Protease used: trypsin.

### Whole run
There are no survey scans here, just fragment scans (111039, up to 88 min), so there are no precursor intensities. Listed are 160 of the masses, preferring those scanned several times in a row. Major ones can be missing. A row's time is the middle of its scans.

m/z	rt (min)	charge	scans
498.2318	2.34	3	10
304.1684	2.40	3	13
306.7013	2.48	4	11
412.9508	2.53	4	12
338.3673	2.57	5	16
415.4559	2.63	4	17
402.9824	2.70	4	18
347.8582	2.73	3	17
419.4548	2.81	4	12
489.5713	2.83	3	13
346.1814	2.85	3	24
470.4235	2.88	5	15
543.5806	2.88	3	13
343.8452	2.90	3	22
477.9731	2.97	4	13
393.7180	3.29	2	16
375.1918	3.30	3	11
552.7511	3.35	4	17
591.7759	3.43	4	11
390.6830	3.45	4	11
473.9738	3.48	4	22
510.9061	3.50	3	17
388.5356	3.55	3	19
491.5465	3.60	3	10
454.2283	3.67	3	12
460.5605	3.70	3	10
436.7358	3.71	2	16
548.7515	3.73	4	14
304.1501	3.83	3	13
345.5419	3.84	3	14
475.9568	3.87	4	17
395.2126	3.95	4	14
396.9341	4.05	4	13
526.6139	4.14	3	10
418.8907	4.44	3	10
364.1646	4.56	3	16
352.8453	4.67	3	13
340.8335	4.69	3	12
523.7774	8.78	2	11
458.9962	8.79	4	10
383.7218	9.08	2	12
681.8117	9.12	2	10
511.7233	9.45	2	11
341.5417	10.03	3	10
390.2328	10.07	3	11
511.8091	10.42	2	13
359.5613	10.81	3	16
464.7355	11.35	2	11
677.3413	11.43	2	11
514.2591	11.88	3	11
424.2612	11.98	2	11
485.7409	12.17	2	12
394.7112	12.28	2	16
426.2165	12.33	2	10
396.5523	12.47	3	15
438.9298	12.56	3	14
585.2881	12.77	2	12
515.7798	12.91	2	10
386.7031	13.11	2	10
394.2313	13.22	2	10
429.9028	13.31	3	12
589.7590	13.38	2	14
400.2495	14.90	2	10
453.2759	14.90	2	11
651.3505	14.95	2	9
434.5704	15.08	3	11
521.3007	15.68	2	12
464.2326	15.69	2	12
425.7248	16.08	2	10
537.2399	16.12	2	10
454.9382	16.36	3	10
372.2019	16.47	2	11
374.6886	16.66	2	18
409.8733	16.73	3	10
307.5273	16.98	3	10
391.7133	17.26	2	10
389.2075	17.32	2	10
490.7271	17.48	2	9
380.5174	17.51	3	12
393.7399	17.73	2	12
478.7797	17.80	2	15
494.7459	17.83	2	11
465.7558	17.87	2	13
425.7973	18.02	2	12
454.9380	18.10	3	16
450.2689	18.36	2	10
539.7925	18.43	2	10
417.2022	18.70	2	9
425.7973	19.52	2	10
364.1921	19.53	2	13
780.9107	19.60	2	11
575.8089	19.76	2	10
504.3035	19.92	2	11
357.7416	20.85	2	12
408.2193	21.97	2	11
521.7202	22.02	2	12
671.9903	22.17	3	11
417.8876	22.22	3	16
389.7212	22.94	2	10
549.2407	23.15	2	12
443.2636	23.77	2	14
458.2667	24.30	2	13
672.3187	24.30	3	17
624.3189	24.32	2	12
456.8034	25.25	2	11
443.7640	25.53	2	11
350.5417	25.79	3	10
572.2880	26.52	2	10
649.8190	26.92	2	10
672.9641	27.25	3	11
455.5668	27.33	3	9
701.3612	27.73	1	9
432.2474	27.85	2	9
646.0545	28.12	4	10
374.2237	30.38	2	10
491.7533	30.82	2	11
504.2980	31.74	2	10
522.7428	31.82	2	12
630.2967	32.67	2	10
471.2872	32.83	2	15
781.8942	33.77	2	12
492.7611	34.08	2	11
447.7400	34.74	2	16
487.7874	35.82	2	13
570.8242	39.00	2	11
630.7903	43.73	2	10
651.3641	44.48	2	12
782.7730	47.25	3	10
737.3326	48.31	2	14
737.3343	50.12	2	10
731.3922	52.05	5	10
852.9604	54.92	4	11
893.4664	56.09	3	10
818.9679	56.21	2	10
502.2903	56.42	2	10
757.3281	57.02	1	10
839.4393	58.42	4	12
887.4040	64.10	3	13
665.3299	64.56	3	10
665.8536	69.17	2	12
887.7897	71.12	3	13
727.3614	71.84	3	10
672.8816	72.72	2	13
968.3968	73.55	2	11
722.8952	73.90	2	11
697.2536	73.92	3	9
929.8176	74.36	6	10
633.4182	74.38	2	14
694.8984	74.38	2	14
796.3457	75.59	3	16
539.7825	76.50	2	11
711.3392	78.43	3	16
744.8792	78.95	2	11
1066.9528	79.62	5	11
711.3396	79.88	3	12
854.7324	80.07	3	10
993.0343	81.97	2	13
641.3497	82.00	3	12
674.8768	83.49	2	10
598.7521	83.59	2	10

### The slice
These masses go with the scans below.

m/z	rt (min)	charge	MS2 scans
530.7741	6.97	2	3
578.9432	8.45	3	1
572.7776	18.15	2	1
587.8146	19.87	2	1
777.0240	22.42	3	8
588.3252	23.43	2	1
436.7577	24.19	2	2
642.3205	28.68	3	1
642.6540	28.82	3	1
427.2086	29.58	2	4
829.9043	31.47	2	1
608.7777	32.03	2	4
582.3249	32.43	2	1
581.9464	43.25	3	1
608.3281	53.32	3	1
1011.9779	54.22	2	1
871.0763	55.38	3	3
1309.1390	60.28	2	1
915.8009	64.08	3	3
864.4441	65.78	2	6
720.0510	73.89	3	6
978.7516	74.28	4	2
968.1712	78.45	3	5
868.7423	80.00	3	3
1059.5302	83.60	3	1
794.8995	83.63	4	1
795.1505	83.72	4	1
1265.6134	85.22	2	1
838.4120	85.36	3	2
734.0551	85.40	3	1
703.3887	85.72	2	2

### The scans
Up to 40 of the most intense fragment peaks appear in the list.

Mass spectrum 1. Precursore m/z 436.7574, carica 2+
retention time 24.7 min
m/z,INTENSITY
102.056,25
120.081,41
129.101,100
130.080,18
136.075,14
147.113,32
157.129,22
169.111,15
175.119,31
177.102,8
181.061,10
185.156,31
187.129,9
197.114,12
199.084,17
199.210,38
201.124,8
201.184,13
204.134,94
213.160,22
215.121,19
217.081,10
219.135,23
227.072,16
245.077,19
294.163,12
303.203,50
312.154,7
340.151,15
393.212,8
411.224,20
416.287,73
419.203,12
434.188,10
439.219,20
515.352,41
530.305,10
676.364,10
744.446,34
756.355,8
Rank 1: EDLVLVGK (99%)
Interpreted peaks:
y1: 147.113
y2: 204.134
y3: 303.203
y4: 416.287
y5: 515.352
b2: 245.077
y1-H2O: 129.101
b3-H2O: 340.151
b4-H2O: 439.219
a1: 102.056
a2: 217.081

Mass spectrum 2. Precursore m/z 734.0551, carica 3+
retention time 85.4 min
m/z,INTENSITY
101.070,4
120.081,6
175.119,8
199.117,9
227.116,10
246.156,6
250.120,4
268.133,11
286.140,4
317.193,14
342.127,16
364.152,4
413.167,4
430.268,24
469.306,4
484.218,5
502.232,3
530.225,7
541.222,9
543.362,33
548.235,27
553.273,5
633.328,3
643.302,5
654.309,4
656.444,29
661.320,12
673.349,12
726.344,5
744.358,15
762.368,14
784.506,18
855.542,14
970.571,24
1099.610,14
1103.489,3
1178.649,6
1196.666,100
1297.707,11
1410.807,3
Rank 1: (+42.01)-SLPSTFDLTPEDAQLLLAAR (99%)
Interpreted peaks:
y1: 175.119
y2: 246.156
y3: 317.193
y5: 543.362
y6: 656.444
y7: 784.506
y8: 855.542
y9: 970.571
y10: 1099.610
y11: 1196.666
y12: 1297.707
y13: 1410.807
y11-H2O: 1178.649
internal PST: 286.140
internal PED: 342.127
internal TFD: 364.152
internal PEDA: 413.167
internal PEDAQ: 541.222
internal PSTFD: 548.235
internal PEDAQL: 654.309
internal PSTFDL: 661.320
imm Q: 101.070
imm F: 120.081

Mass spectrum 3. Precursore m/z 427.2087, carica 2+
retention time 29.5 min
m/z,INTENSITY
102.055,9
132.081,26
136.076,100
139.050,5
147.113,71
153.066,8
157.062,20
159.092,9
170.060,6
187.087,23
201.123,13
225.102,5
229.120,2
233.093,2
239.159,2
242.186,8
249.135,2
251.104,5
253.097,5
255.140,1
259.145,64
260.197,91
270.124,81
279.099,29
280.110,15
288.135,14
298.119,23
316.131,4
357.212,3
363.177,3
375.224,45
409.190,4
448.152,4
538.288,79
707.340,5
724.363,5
Rank 1: no reliable match

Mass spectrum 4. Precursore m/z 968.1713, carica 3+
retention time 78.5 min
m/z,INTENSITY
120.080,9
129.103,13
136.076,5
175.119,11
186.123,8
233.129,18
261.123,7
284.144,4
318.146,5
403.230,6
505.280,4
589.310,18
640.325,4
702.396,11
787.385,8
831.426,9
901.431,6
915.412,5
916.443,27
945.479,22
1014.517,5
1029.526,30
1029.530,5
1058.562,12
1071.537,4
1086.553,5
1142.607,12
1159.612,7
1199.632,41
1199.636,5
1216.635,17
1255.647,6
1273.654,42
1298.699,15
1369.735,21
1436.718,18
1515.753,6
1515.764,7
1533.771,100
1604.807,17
Rank 1: KPEVEGFELLGVAPYGGTLNEIWLDR (99%)
Interpreted peaks:
y1: 175.119
y3: 403.230
y4: 589.310
y5: 702.396
y7: 945.479
y8: 1058.562
y9: 1159.612
y10: 1216.635
y11: 1273.654
y12: 1436.718
y13: 1533.771
y14: 1604.807
b6: 640.325
b8: 916.443
b9: 1029.526
b10: 1142.607
b11: 1199.632
b12: 1298.699
b13: 1369.735
y11-H2O: 1255.647
y13-H2O: 1515.764
internal PY-CO: 233.129
internal PY: 261.123
internal PYG: 318.146
imm F: 120.080
imm Y: 136.076

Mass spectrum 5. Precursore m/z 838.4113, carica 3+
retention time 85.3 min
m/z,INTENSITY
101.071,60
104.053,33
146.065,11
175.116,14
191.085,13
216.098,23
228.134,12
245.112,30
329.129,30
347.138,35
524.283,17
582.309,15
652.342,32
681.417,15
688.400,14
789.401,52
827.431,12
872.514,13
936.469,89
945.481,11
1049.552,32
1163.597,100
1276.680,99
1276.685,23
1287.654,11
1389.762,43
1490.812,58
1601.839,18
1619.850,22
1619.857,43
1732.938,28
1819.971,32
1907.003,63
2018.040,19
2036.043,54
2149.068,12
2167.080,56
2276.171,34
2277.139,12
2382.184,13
Rank 1: MSQMESSIETIINIFHQYSVR (99%)
Interpreted peaks:
y1: 175.116
y4: 524.283
y5: 652.342
y6: 789.401
y7: 936.469
y8: 1049.552
y9: 1163.597
y10: 1276.680
y11: 1389.762
y12: 1490.812
y13: 1619.857
y14: 1732.938
y15: 1819.971
y16: 1907.003
y17: 2036.043
y18: 2167.080
y20: 2382.184
b3: 347.138
y13-H2O: 1601.839
y17-H2O: 2018.040
y18-H2O: 2149.068
y19-H2O: 2277.139
b3-H2O: 329.129
a2: 191.085
internal SQ: 216.098
internal IN: 228.134
imm Q: 101.071
imm M: 104.053

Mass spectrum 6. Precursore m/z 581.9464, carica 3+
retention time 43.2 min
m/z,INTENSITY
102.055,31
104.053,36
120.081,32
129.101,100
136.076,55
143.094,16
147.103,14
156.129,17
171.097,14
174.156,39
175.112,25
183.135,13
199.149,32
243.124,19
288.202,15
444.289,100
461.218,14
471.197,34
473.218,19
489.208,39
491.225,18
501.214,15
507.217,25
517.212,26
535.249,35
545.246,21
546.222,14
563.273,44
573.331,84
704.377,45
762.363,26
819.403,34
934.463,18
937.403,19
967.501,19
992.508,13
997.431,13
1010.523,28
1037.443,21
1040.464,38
Rank 1: FKLEEDYDMEGVLR (90%)
Interpreted peaks:
y2: 288.202
y4: 444.289
y5: 573.331
y6: 704.377
y7: 819.403
b6: 762.363
b8: 1040.464
imm E: 102.055
imm M: 104.053
imm F: 120.081
imm Y: 136.076

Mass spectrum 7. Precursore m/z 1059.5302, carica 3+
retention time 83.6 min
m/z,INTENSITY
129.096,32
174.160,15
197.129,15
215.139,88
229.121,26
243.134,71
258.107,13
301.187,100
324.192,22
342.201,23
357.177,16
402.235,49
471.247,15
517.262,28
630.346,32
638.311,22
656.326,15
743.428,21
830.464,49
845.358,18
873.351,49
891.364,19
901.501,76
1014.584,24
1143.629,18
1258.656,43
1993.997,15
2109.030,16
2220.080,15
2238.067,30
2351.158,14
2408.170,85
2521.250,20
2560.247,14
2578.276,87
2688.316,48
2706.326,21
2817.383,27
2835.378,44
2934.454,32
Rank 1: EIVEQGLGIEDYTKDDIDEIASLIDTPGK (99%)
Interpreted peaks:
y3: 301.187
y4: 402.235
y5: 517.262
y6: 630.346
y7: 743.428
y8: 830.464
y9: 901.501
y10: 1014.584
y11: 1143.629
y12: 1258.656
y18: 1993.997
y19: 2109.030
y20: 2238.067
y21: 2351.158
y22: 2408.170
y23: 2521.250
y24: 2578.276
y25: 2706.326
y26: 2835.378
y27: 2934.454
b2: 243.134
b3: 342.201
b4: 471.247
b6: 656.326
y24-H2O: 2560.247
y25-H2O: 2688.316
y26-H2O: 2817.383
b3-H2O: 324.192
b6-H2O: 638.311
a2: 215.139
internal EQ: 258.107
internal VEQ: 357.177

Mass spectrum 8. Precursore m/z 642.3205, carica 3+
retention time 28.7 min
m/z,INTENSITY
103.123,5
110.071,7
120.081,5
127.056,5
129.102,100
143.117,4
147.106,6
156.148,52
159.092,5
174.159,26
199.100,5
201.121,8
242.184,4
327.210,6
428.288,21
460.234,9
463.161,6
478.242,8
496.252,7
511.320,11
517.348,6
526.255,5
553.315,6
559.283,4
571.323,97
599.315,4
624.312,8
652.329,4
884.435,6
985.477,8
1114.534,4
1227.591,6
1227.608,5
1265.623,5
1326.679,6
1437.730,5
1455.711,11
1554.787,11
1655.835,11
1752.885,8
Rank 1: GNPTVEVELTTEKGM(+15.99)FR via the M+1 peak (85%)
Interpreted peaks:
y7: 884.435
y8: 985.477
y10: 1227.608
y11: 1326.679
y13: 1554.787
y14: 1655.835
y15: 1752.885
b14-H2O: 1437.730
imm F: 120.081

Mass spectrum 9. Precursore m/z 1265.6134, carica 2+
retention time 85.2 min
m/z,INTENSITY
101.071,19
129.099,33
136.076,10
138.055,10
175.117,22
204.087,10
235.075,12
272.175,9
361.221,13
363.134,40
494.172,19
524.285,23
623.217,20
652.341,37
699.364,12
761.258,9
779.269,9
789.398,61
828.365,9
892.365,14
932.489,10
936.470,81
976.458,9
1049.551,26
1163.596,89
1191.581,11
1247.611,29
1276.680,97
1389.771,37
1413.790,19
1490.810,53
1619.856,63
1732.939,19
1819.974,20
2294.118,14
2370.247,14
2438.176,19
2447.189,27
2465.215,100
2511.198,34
Rank 1: M(+15.99)SQMESSIETIINIFHQYSVR via the M+1 peak (99%)
Interpreted peaks:
y1: 175.117
y3: 361.221
y4: 524.285
y5: 652.341
y6: 789.398
y7: 936.470
y8: 1049.551
y9: 1163.596
y10: 1276.680
y11: 1389.771
y12: 1490.810
y13: 1619.856
y14: 1732.939
y15: 1819.974
y20 2+: 1191.581
b2: 235.075
b3: 363.134
b4: 494.172
b5: 623.217
b7-H2O: 779.269
imm Q: 101.071
imm Y: 136.076

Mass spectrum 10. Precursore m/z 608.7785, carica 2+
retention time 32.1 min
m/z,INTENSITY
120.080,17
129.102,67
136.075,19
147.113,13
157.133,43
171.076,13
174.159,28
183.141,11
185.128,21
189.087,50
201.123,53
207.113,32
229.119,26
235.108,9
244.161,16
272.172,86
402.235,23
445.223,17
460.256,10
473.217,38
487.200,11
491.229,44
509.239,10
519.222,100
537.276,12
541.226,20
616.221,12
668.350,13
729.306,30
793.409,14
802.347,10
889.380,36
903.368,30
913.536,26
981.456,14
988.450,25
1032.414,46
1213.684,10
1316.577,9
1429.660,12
Rank 1: DIVSNWDDPR (90%)
Interpreted peaks:
y2: 272.172
y6: 802.347
y7: 889.380
y8: 988.450
b2: 229.119
a2: 201.123

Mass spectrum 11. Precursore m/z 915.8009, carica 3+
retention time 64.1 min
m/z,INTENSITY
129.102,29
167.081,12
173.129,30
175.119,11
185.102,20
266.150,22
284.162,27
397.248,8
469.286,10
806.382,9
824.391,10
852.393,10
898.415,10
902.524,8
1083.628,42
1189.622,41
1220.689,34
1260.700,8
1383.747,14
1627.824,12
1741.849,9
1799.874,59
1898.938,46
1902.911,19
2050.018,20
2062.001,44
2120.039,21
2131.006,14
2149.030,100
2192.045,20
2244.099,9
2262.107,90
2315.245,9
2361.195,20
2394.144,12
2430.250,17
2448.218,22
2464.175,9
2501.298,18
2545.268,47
Rank 1: SIPSVLSYVGDDEYHGGQALQQLIR (98%)
Interpreted peaks:
y1: 175.119
y10: 1083.628
y11: 1220.689
y12: 1383.747
y14: 1627.824
y16: 1799.874
y17: 1898.938
y18: 2062.001
y19: 2149.030
y20: 2262.107
y21: 2361.195
y22: 2448.218
y23: 2545.268
y19-H2O: 2131.006
y20-H2O: 2244.099
a2: 173.129
internal PSV-H2O: 266.150
internal PSV: 284.162
internal IPSV: 397.248

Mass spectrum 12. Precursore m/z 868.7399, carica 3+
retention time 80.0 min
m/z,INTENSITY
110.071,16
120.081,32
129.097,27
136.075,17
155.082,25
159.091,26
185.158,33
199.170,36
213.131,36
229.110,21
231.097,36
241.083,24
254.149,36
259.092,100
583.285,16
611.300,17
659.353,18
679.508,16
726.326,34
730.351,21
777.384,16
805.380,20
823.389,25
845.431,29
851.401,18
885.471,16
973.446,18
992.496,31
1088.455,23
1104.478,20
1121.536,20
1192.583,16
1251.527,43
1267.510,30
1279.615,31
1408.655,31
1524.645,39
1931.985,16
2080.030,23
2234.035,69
Rank 1: EEIPGVIEDDVESAEFWDLFHK (90%)
Interpreted peaks:
y5: 659.353
y6: 845.431
y7: 992.496
y8: 1121.536
y9: 1192.583
y10: 1279.615
y11: 1408.655
b2: 259.092
b2-H2O: 241.083
a2: 231.097
internal PGV: 254.149
internal PGVIED: 611.300
imm H: 110.071
imm F: 120.081
imm W: 159.091

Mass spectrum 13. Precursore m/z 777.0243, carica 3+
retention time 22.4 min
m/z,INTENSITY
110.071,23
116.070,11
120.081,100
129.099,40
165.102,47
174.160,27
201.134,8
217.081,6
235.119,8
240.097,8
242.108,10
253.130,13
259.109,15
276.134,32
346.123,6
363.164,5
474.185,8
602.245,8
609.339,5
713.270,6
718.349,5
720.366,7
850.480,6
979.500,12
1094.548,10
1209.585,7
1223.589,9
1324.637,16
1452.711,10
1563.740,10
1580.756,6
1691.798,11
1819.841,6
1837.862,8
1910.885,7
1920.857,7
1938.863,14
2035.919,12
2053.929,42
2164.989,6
Rank 1: not identified

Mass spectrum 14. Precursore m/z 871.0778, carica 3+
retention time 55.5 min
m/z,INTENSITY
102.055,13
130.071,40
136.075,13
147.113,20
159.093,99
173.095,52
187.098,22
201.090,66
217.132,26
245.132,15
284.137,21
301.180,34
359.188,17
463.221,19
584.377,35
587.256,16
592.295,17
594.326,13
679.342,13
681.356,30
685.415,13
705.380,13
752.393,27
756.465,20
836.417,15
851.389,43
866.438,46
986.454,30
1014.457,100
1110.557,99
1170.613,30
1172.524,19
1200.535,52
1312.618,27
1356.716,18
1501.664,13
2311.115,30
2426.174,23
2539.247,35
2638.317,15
Rank 1: AELIHDGDYWVSDPFNASFSAAAK (99%)
Interpreted peaks:
y1: 147.113
y6: 594.326
y7: 681.356
y8: 752.393
y9: 866.438
y11: 1110.557
y13: 1312.618
b2: 201.090
b6: 679.342
b8: 851.389
b9: 1014.457
b10: 1200.535
b13: 1501.664
a2: 173.095
a9: 986.454
imm E: 102.055
imm Y: 136.075
imm W: 159.093

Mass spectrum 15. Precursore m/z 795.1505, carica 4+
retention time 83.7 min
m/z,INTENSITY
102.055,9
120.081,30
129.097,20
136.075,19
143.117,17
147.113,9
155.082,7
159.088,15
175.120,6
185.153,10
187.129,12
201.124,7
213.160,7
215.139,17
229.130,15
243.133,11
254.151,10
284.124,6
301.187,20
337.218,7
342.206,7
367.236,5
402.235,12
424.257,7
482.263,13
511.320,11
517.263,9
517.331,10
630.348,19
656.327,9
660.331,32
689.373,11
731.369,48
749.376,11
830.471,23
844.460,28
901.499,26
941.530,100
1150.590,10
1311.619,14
Rank 1: EIVEQGLGIEDYTKDDIDEIASLIDTPGK via the M+1 peak (90%)
Interpreted peaks:
y1: 147.113
y3: 301.187
y4: 402.235
y5: 517.263
y6: 630.348
y8: 830.471
y9: 901.499
b2: 243.133
b3: 342.206
b6: 656.327
a1: 102.055
a2: 215.139
imm Y: 136.075

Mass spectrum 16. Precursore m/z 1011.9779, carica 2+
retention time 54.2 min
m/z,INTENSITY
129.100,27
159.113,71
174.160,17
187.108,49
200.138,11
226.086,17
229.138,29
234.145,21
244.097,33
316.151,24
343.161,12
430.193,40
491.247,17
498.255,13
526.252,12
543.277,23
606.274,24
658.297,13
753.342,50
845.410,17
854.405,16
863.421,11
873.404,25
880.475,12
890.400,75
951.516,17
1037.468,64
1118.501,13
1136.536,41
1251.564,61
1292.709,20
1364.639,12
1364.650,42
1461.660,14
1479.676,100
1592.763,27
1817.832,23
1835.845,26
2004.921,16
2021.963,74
Rank 1: SVENIDLDVFHFDEQSK via the M+1 peak (99%)
Interpreted peaks:
y2: 234.145
y4: 491.247
y5: 606.274
y6: 753.342
y7: 890.400
y8: 1037.468
y9: 1136.536
y10: 1251.564
y11: 1364.650
y12: 1479.676
y13: 1592.763
y15: 1835.845
b2: 187.108
b3: 316.151
b4: 430.193
b5: 543.277
y12-H2O: 1461.660
y15-H2O: 1817.832
b5-NH3: 526.252
a2: 159.113
internal VEN: 343.161

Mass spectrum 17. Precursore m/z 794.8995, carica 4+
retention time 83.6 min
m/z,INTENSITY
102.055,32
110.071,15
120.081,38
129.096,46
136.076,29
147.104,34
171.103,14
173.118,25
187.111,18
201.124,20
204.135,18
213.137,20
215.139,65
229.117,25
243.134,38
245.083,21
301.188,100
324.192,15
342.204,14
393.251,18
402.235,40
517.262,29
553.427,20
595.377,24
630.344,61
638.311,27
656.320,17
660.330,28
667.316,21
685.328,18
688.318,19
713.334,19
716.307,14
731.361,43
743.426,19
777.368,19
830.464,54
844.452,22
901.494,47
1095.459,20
The same neutral mass as scan 7, at another charge and at about the same time. Recurring here: that scan's b6, y3, y4, y5, y6, y7, y8 and y9.
Rank 1: EIVEQGLGIEDYTKDDIDEIASLIDTPGK (90%)
Interpreted peaks:
y2: 204.135
y3: 301.188
y4: 402.235
y5: 517.262
y6: 630.344
y7: 743.426
y8: 830.464
y9: 901.494
b2: 243.134
b3: 342.204
b6: 656.320
y2-NH3: 187.111
b3-H2O: 324.192
b6-H2O: 638.311
a1: 102.055
a2: 215.139
internal SL: 201.124
internal VE: 229.117
imm Y: 136.076

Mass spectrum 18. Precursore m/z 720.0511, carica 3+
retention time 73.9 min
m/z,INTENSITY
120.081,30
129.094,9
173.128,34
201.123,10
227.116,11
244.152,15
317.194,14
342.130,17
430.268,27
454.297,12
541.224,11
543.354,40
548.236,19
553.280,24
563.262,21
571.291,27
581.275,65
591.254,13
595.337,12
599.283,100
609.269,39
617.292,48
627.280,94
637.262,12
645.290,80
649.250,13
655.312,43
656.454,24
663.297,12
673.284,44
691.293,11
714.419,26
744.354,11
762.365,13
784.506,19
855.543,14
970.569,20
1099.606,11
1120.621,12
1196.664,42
Compared with scan 2, this peptide measures about 42.01 Da lighter. Shared peaks include scan 2's y3, y7, y8, y9, y10 and y11.
Rank 1: SLPSTFDLTPEDAQLLLAAR (90%)
Interpreted peaks:
y3: 317.194
y7: 784.506
y8: 855.543
y9: 970.569
y10: 1099.606
y11: 1196.664
b2: 201.123
a2: 173.128
internal PED: 342.130
internal PEDAQ: 541.224
internal PSTFD: 548.236
imm F: 120.081

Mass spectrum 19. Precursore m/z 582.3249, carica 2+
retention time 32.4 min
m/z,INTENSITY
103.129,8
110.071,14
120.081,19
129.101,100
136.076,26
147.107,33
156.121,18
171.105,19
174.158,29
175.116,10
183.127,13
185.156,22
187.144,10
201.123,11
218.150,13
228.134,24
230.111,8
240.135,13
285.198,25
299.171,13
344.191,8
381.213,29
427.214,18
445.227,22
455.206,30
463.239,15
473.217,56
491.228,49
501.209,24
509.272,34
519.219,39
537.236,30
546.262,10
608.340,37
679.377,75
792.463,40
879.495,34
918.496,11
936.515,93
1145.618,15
Rank 1: GGLGSLAVQYAK (99%)
Interpreted peaks:
y2: 218.150
y3: 381.213
y4: 509.272
y5: 608.340
y6: 679.377
y7: 792.463
y8: 879.495
y9: 936.515
b3: 228.134
y1-H2O: 129.101
y2-NH3: 201.123
y9-H2O: 918.496
internal AVQ: 299.171
imm Y: 136.076

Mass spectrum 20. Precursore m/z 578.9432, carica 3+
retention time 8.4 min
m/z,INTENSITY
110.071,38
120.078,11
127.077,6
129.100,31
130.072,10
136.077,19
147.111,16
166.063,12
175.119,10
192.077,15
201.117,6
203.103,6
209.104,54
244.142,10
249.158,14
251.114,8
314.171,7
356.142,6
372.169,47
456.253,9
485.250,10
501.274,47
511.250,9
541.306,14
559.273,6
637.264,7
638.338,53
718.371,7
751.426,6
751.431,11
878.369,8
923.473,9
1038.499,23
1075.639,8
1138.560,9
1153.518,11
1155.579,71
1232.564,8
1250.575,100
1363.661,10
Rank 1: AHYIPDDGDIHGAPTR (99%)
Interpreted peaks:
y1: 175.119
y5: 501.274
y6: 638.338
y7: 751.426
y9: 923.473
y10: 1038.499
y11: 1153.518
y12: 1250.575
y13: 1363.661
b2: 209.104
b3: 372.169
b4: 485.250
y2-NH3 2+: 130.072
y12-H2O: 1232.564
imm H: 110.071
imm Y: 136.077

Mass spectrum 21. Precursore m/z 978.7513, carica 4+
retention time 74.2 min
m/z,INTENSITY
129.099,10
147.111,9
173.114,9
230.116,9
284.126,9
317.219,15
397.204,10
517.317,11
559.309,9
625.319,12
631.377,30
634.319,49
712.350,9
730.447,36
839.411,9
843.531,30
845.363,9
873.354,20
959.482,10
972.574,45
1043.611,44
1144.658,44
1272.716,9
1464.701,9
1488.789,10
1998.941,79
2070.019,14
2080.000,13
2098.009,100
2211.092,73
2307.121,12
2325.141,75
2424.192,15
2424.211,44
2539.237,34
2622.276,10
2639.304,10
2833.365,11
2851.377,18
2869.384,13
Rank 1: unknown

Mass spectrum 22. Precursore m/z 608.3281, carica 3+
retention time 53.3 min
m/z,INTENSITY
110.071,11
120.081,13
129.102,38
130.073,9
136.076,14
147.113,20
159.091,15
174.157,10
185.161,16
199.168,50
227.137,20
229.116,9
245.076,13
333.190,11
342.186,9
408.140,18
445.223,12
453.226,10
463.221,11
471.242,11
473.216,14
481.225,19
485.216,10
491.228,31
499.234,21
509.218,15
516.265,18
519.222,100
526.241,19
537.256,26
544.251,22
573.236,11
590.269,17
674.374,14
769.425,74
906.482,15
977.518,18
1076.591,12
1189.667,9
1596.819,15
Rank 1: ILDEYLVAHPPLEWK (99%)
Interpreted peaks:
y1: 147.113
y2: 333.190
y6: 769.425
y7: 906.482
y8: 977.518
y9: 1076.591
y10: 1189.667
y13: 1596.819
b4: 471.242
y1-H2O: 129.102
b4-H2O: 453.226
internal DEY: 408.140
imm H: 110.071
imm Y: 136.076
imm W: 159.091

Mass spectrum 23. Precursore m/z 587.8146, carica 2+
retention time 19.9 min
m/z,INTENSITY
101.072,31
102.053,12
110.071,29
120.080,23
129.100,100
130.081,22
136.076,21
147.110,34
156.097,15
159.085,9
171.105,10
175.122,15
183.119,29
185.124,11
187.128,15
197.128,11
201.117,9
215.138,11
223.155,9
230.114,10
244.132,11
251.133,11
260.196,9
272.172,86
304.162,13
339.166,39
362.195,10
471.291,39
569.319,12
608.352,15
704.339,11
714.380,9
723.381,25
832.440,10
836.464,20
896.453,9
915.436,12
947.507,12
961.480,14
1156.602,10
Rank 1: (-17.03)-QVQIDHPNLK (99%)
Interpreted peaks:
y1: 147.110
y2: 260.196
y4: 471.291
y5: 608.352
y6: 723.381
y6 2+: 362.195
y7: 836.464
b3: 339.166
b6: 704.339
b8: 915.436
y8-NH3: 947.507
imm Q: 101.072
imm H: 110.071

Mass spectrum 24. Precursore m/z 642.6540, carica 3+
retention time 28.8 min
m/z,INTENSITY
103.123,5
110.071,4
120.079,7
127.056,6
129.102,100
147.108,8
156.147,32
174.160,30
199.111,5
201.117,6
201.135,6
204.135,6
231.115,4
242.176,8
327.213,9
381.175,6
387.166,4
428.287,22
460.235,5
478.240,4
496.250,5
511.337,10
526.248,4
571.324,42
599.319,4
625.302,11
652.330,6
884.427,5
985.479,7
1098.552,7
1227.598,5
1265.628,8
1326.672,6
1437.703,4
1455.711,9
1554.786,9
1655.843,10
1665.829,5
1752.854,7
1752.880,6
Rank 1: GNPTVEVELTTEKGM(+15.99)FR via the M+2 peak (85%) / GN(+0.98)PTVEVELTTEKGM(+15.99)FR via the M+1 peak (10%)
Either deamidation, or the instrument picked a heavier isotope.
Interpreted peaks for the leading candidate:
y4: 526.248
y7: 884.427
y8: 985.479
y9: 1098.552
y10: 1227.598
y11: 1326.672
y13: 1554.786
y14: 1655.843
y15: 1752.880
b14: 1455.711
b14-H2O: 1437.703
imm F: 120.079

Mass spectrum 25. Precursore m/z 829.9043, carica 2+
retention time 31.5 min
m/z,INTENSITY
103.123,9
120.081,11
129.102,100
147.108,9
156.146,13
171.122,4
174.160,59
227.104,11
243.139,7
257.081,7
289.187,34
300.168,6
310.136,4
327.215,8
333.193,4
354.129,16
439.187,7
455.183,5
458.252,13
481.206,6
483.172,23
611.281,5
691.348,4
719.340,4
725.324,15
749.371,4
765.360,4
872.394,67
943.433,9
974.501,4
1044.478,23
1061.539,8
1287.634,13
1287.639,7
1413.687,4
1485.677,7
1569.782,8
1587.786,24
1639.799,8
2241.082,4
Rank 1: LEEPESTSQSIPWR (90%)
Interpreted peaks:
y3: 458.252
y8: 974.501
y9: 1061.539
y11: 1287.634

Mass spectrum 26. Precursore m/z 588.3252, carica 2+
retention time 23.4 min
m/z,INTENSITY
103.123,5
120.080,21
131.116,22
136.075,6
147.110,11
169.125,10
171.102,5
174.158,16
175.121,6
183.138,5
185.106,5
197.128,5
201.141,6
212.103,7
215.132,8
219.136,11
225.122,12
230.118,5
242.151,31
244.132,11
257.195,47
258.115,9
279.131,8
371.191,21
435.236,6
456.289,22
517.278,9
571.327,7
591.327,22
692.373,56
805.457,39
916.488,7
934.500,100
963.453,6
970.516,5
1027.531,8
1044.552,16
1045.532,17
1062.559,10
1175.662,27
Rank 1: IQEITGVRPY (99%)
Interpreted peaks:
y2: 279.131
y3: 435.236
y5: 591.327
y6: 692.373
y7: 805.457
y8: 934.500
y9: 1062.559
b2: 242.151
b3: 371.191
y4-NH3: 517.278
y8-H2O: 916.488
y9-H2O: 1044.552
y9-NH3: 1045.532
b2-NH3: 225.122
imm Y: 136.075

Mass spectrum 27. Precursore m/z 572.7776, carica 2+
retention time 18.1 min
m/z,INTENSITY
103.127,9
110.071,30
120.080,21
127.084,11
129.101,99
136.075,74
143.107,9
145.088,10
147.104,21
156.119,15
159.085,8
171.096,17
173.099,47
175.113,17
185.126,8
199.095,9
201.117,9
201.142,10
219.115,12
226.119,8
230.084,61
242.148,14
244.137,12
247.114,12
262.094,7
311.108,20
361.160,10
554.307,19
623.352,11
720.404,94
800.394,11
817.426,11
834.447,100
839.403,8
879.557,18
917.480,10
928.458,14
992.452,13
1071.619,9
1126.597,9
Rank 1: YM(+15.99)NPSFITR (90%)
Interpreted peaks:
y5: 623.352
y6: 720.404
y7: 834.447
b2: 311.108
y7-NH3: 817.426
y8-CH4SO: 917.480
imm F: 120.080
imm Y: 136.075

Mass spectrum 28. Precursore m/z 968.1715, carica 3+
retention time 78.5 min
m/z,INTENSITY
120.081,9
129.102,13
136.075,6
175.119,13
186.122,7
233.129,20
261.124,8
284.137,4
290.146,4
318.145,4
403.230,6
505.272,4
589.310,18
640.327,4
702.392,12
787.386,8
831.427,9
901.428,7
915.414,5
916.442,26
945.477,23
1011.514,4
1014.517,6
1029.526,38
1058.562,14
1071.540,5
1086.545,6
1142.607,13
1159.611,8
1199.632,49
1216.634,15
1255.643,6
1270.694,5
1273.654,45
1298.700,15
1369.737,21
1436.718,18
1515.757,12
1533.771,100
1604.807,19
Same precursor as scan 4 and at about the same time. The peaks in common include scan 4's y7, y8, y9, y10, y11, y12, y13 and y14.
Rank 1: KPEVEGFELLGVAPYGGTLNEIWLDR (99%)
Interpreted peaks:
y1: 175.119
y2: 290.146
y3: 403.230
y4: 589.310
y5: 702.392
y7: 945.477
y8: 1058.562
y9: 1159.611
y10: 1216.634
y11: 1273.654
y12: 1436.718
y13: 1533.771
y14: 1604.807
b6: 640.327
b8: 916.442
b9: 1029.526
b10: 1142.607
b11: 1199.632
b12: 1298.700
b13: 1369.737
y11-H2O: 1255.643
y13-H2O: 1515.757
b9-H2O: 1011.514
internal PY-CO: 233.129
internal PY: 261.124
internal PYG: 318.145
imm F: 120.081
imm Y: 136.075

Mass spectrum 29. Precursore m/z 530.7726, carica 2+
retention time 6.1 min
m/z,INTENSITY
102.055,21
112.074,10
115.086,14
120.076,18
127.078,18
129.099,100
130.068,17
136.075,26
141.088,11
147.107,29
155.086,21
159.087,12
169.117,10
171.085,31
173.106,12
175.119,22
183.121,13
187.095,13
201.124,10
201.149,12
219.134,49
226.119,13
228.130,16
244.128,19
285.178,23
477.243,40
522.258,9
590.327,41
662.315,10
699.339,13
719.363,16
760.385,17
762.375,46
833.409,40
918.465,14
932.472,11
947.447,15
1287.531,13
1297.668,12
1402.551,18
Rank 1: LNNELGSASR (99%)
Interpreted peaks:
y1: 175.119
y5: 477.243
y6: 590.327
y7: 719.363
y8: 833.409
y9: 947.447
parent-NH3 2+: 522.258
imm E: 102.055

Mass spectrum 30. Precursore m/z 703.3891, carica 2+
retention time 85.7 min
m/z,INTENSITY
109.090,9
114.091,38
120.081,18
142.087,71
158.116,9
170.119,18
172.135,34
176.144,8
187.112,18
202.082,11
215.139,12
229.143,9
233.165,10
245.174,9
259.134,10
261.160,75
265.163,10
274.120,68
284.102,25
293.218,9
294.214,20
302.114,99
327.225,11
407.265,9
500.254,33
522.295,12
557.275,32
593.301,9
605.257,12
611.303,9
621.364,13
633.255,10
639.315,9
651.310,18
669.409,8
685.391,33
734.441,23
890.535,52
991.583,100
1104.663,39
Rank 1: DWITGVIVDLFK (95%)
Interpreted peaks:
y3: 407.265
y4: 522.295
y5: 621.364
y6: 734.441
y8: 890.535
y9: 991.583
y10: 1104.663
b2: 302.114
b2-H2O: 284.102
a2: 274.120
internal IT: 215.139
internal LF-CO: 233.165
internal LF: 261.160
imm F: 120.081

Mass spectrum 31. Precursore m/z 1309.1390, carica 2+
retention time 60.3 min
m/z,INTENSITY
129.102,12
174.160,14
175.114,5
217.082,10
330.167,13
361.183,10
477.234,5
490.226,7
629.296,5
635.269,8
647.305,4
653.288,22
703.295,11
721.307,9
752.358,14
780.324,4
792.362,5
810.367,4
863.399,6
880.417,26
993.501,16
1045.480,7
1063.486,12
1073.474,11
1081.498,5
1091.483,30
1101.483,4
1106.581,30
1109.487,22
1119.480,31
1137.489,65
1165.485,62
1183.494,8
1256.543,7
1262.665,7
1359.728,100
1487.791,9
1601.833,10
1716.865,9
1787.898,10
Rank 1: unidentified

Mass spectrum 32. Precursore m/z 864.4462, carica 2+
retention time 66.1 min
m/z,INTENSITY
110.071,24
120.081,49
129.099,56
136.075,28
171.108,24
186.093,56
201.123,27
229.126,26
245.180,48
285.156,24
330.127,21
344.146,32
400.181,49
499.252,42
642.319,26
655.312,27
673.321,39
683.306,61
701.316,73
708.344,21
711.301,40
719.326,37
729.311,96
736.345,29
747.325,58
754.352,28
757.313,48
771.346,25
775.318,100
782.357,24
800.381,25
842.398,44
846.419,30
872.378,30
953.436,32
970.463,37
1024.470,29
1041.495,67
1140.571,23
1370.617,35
Rank 1: ANVDVTNQQAVDDLLL (99%)
Interpreted peaks:
b3: 285.156
b4: 400.181
b5: 499.252
b8: 842.398
b9: 970.463
b10: 1041.495
b11: 1140.571
b13: 1370.617
b9-NH3: 953.436
b10-NH3: 1024.470
internal VDD: 330.127
internal DDL: 344.146

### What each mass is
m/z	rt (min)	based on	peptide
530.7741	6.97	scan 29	LNNELGSASR
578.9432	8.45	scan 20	AHYIPDDGDIHGAPTR
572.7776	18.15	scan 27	YM(+15.99)NPSFITR
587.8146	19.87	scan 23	(-17.03)-QVQIDHPNLK
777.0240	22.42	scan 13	not assigned
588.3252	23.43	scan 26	IQEITGVRPY
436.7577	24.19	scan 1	EDLVLVGK
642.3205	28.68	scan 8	GNPTVEVELTTEKGM(+15.99)FR via the M+1 peak
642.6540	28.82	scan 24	GNPTVEVELTTEKGM(+15.99)FR via the M+2 peak
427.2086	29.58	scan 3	not assigned
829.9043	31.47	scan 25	LEEPESTSQSIPWR
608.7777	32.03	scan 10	DIVSNWDDPR
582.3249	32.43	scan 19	GGLGSLAVQYAK
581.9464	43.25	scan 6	FKLEEDYDMEGVLR
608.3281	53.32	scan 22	ILDEYLVAHPPLEWK
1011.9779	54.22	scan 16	SVENIDLDVFHFDEQSK via the M+1 peak
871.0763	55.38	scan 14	AELIHDGDYWVSDPFNASFSAAAK
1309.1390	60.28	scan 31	not assigned
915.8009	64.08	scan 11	SIPSVLSYVGDDEYHGGQALQQLIR
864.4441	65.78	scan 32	ANVDVTNQQAVDDLLL
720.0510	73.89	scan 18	SLPSTFDLTPEDAQLLLAAR
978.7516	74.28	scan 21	not assigned
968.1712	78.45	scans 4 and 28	KPEVEGFELLGVAPYGGTLNEIWLDR
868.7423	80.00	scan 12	EEIPGVIEDDVESAEFWDLFHK
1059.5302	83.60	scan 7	EIVEQGLGIEDYTKDDIDEIASLIDTPGK
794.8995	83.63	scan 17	EIVEQGLGIEDYTKDDIDEIASLIDTPGK
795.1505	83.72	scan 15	EIVEQGLGIEDYTKDDIDEIASLIDTPGK via the M+1 peak
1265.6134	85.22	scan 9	M(+15.99)SQMESSIETIINIFHQYSVR via the M+1 peak
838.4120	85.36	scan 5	MSQMESSIETIINIFHQYSVR
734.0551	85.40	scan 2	(+42.01)-SLPSTFDLTPEDAQLLLAAR
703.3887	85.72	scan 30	DWITGVIVDLFK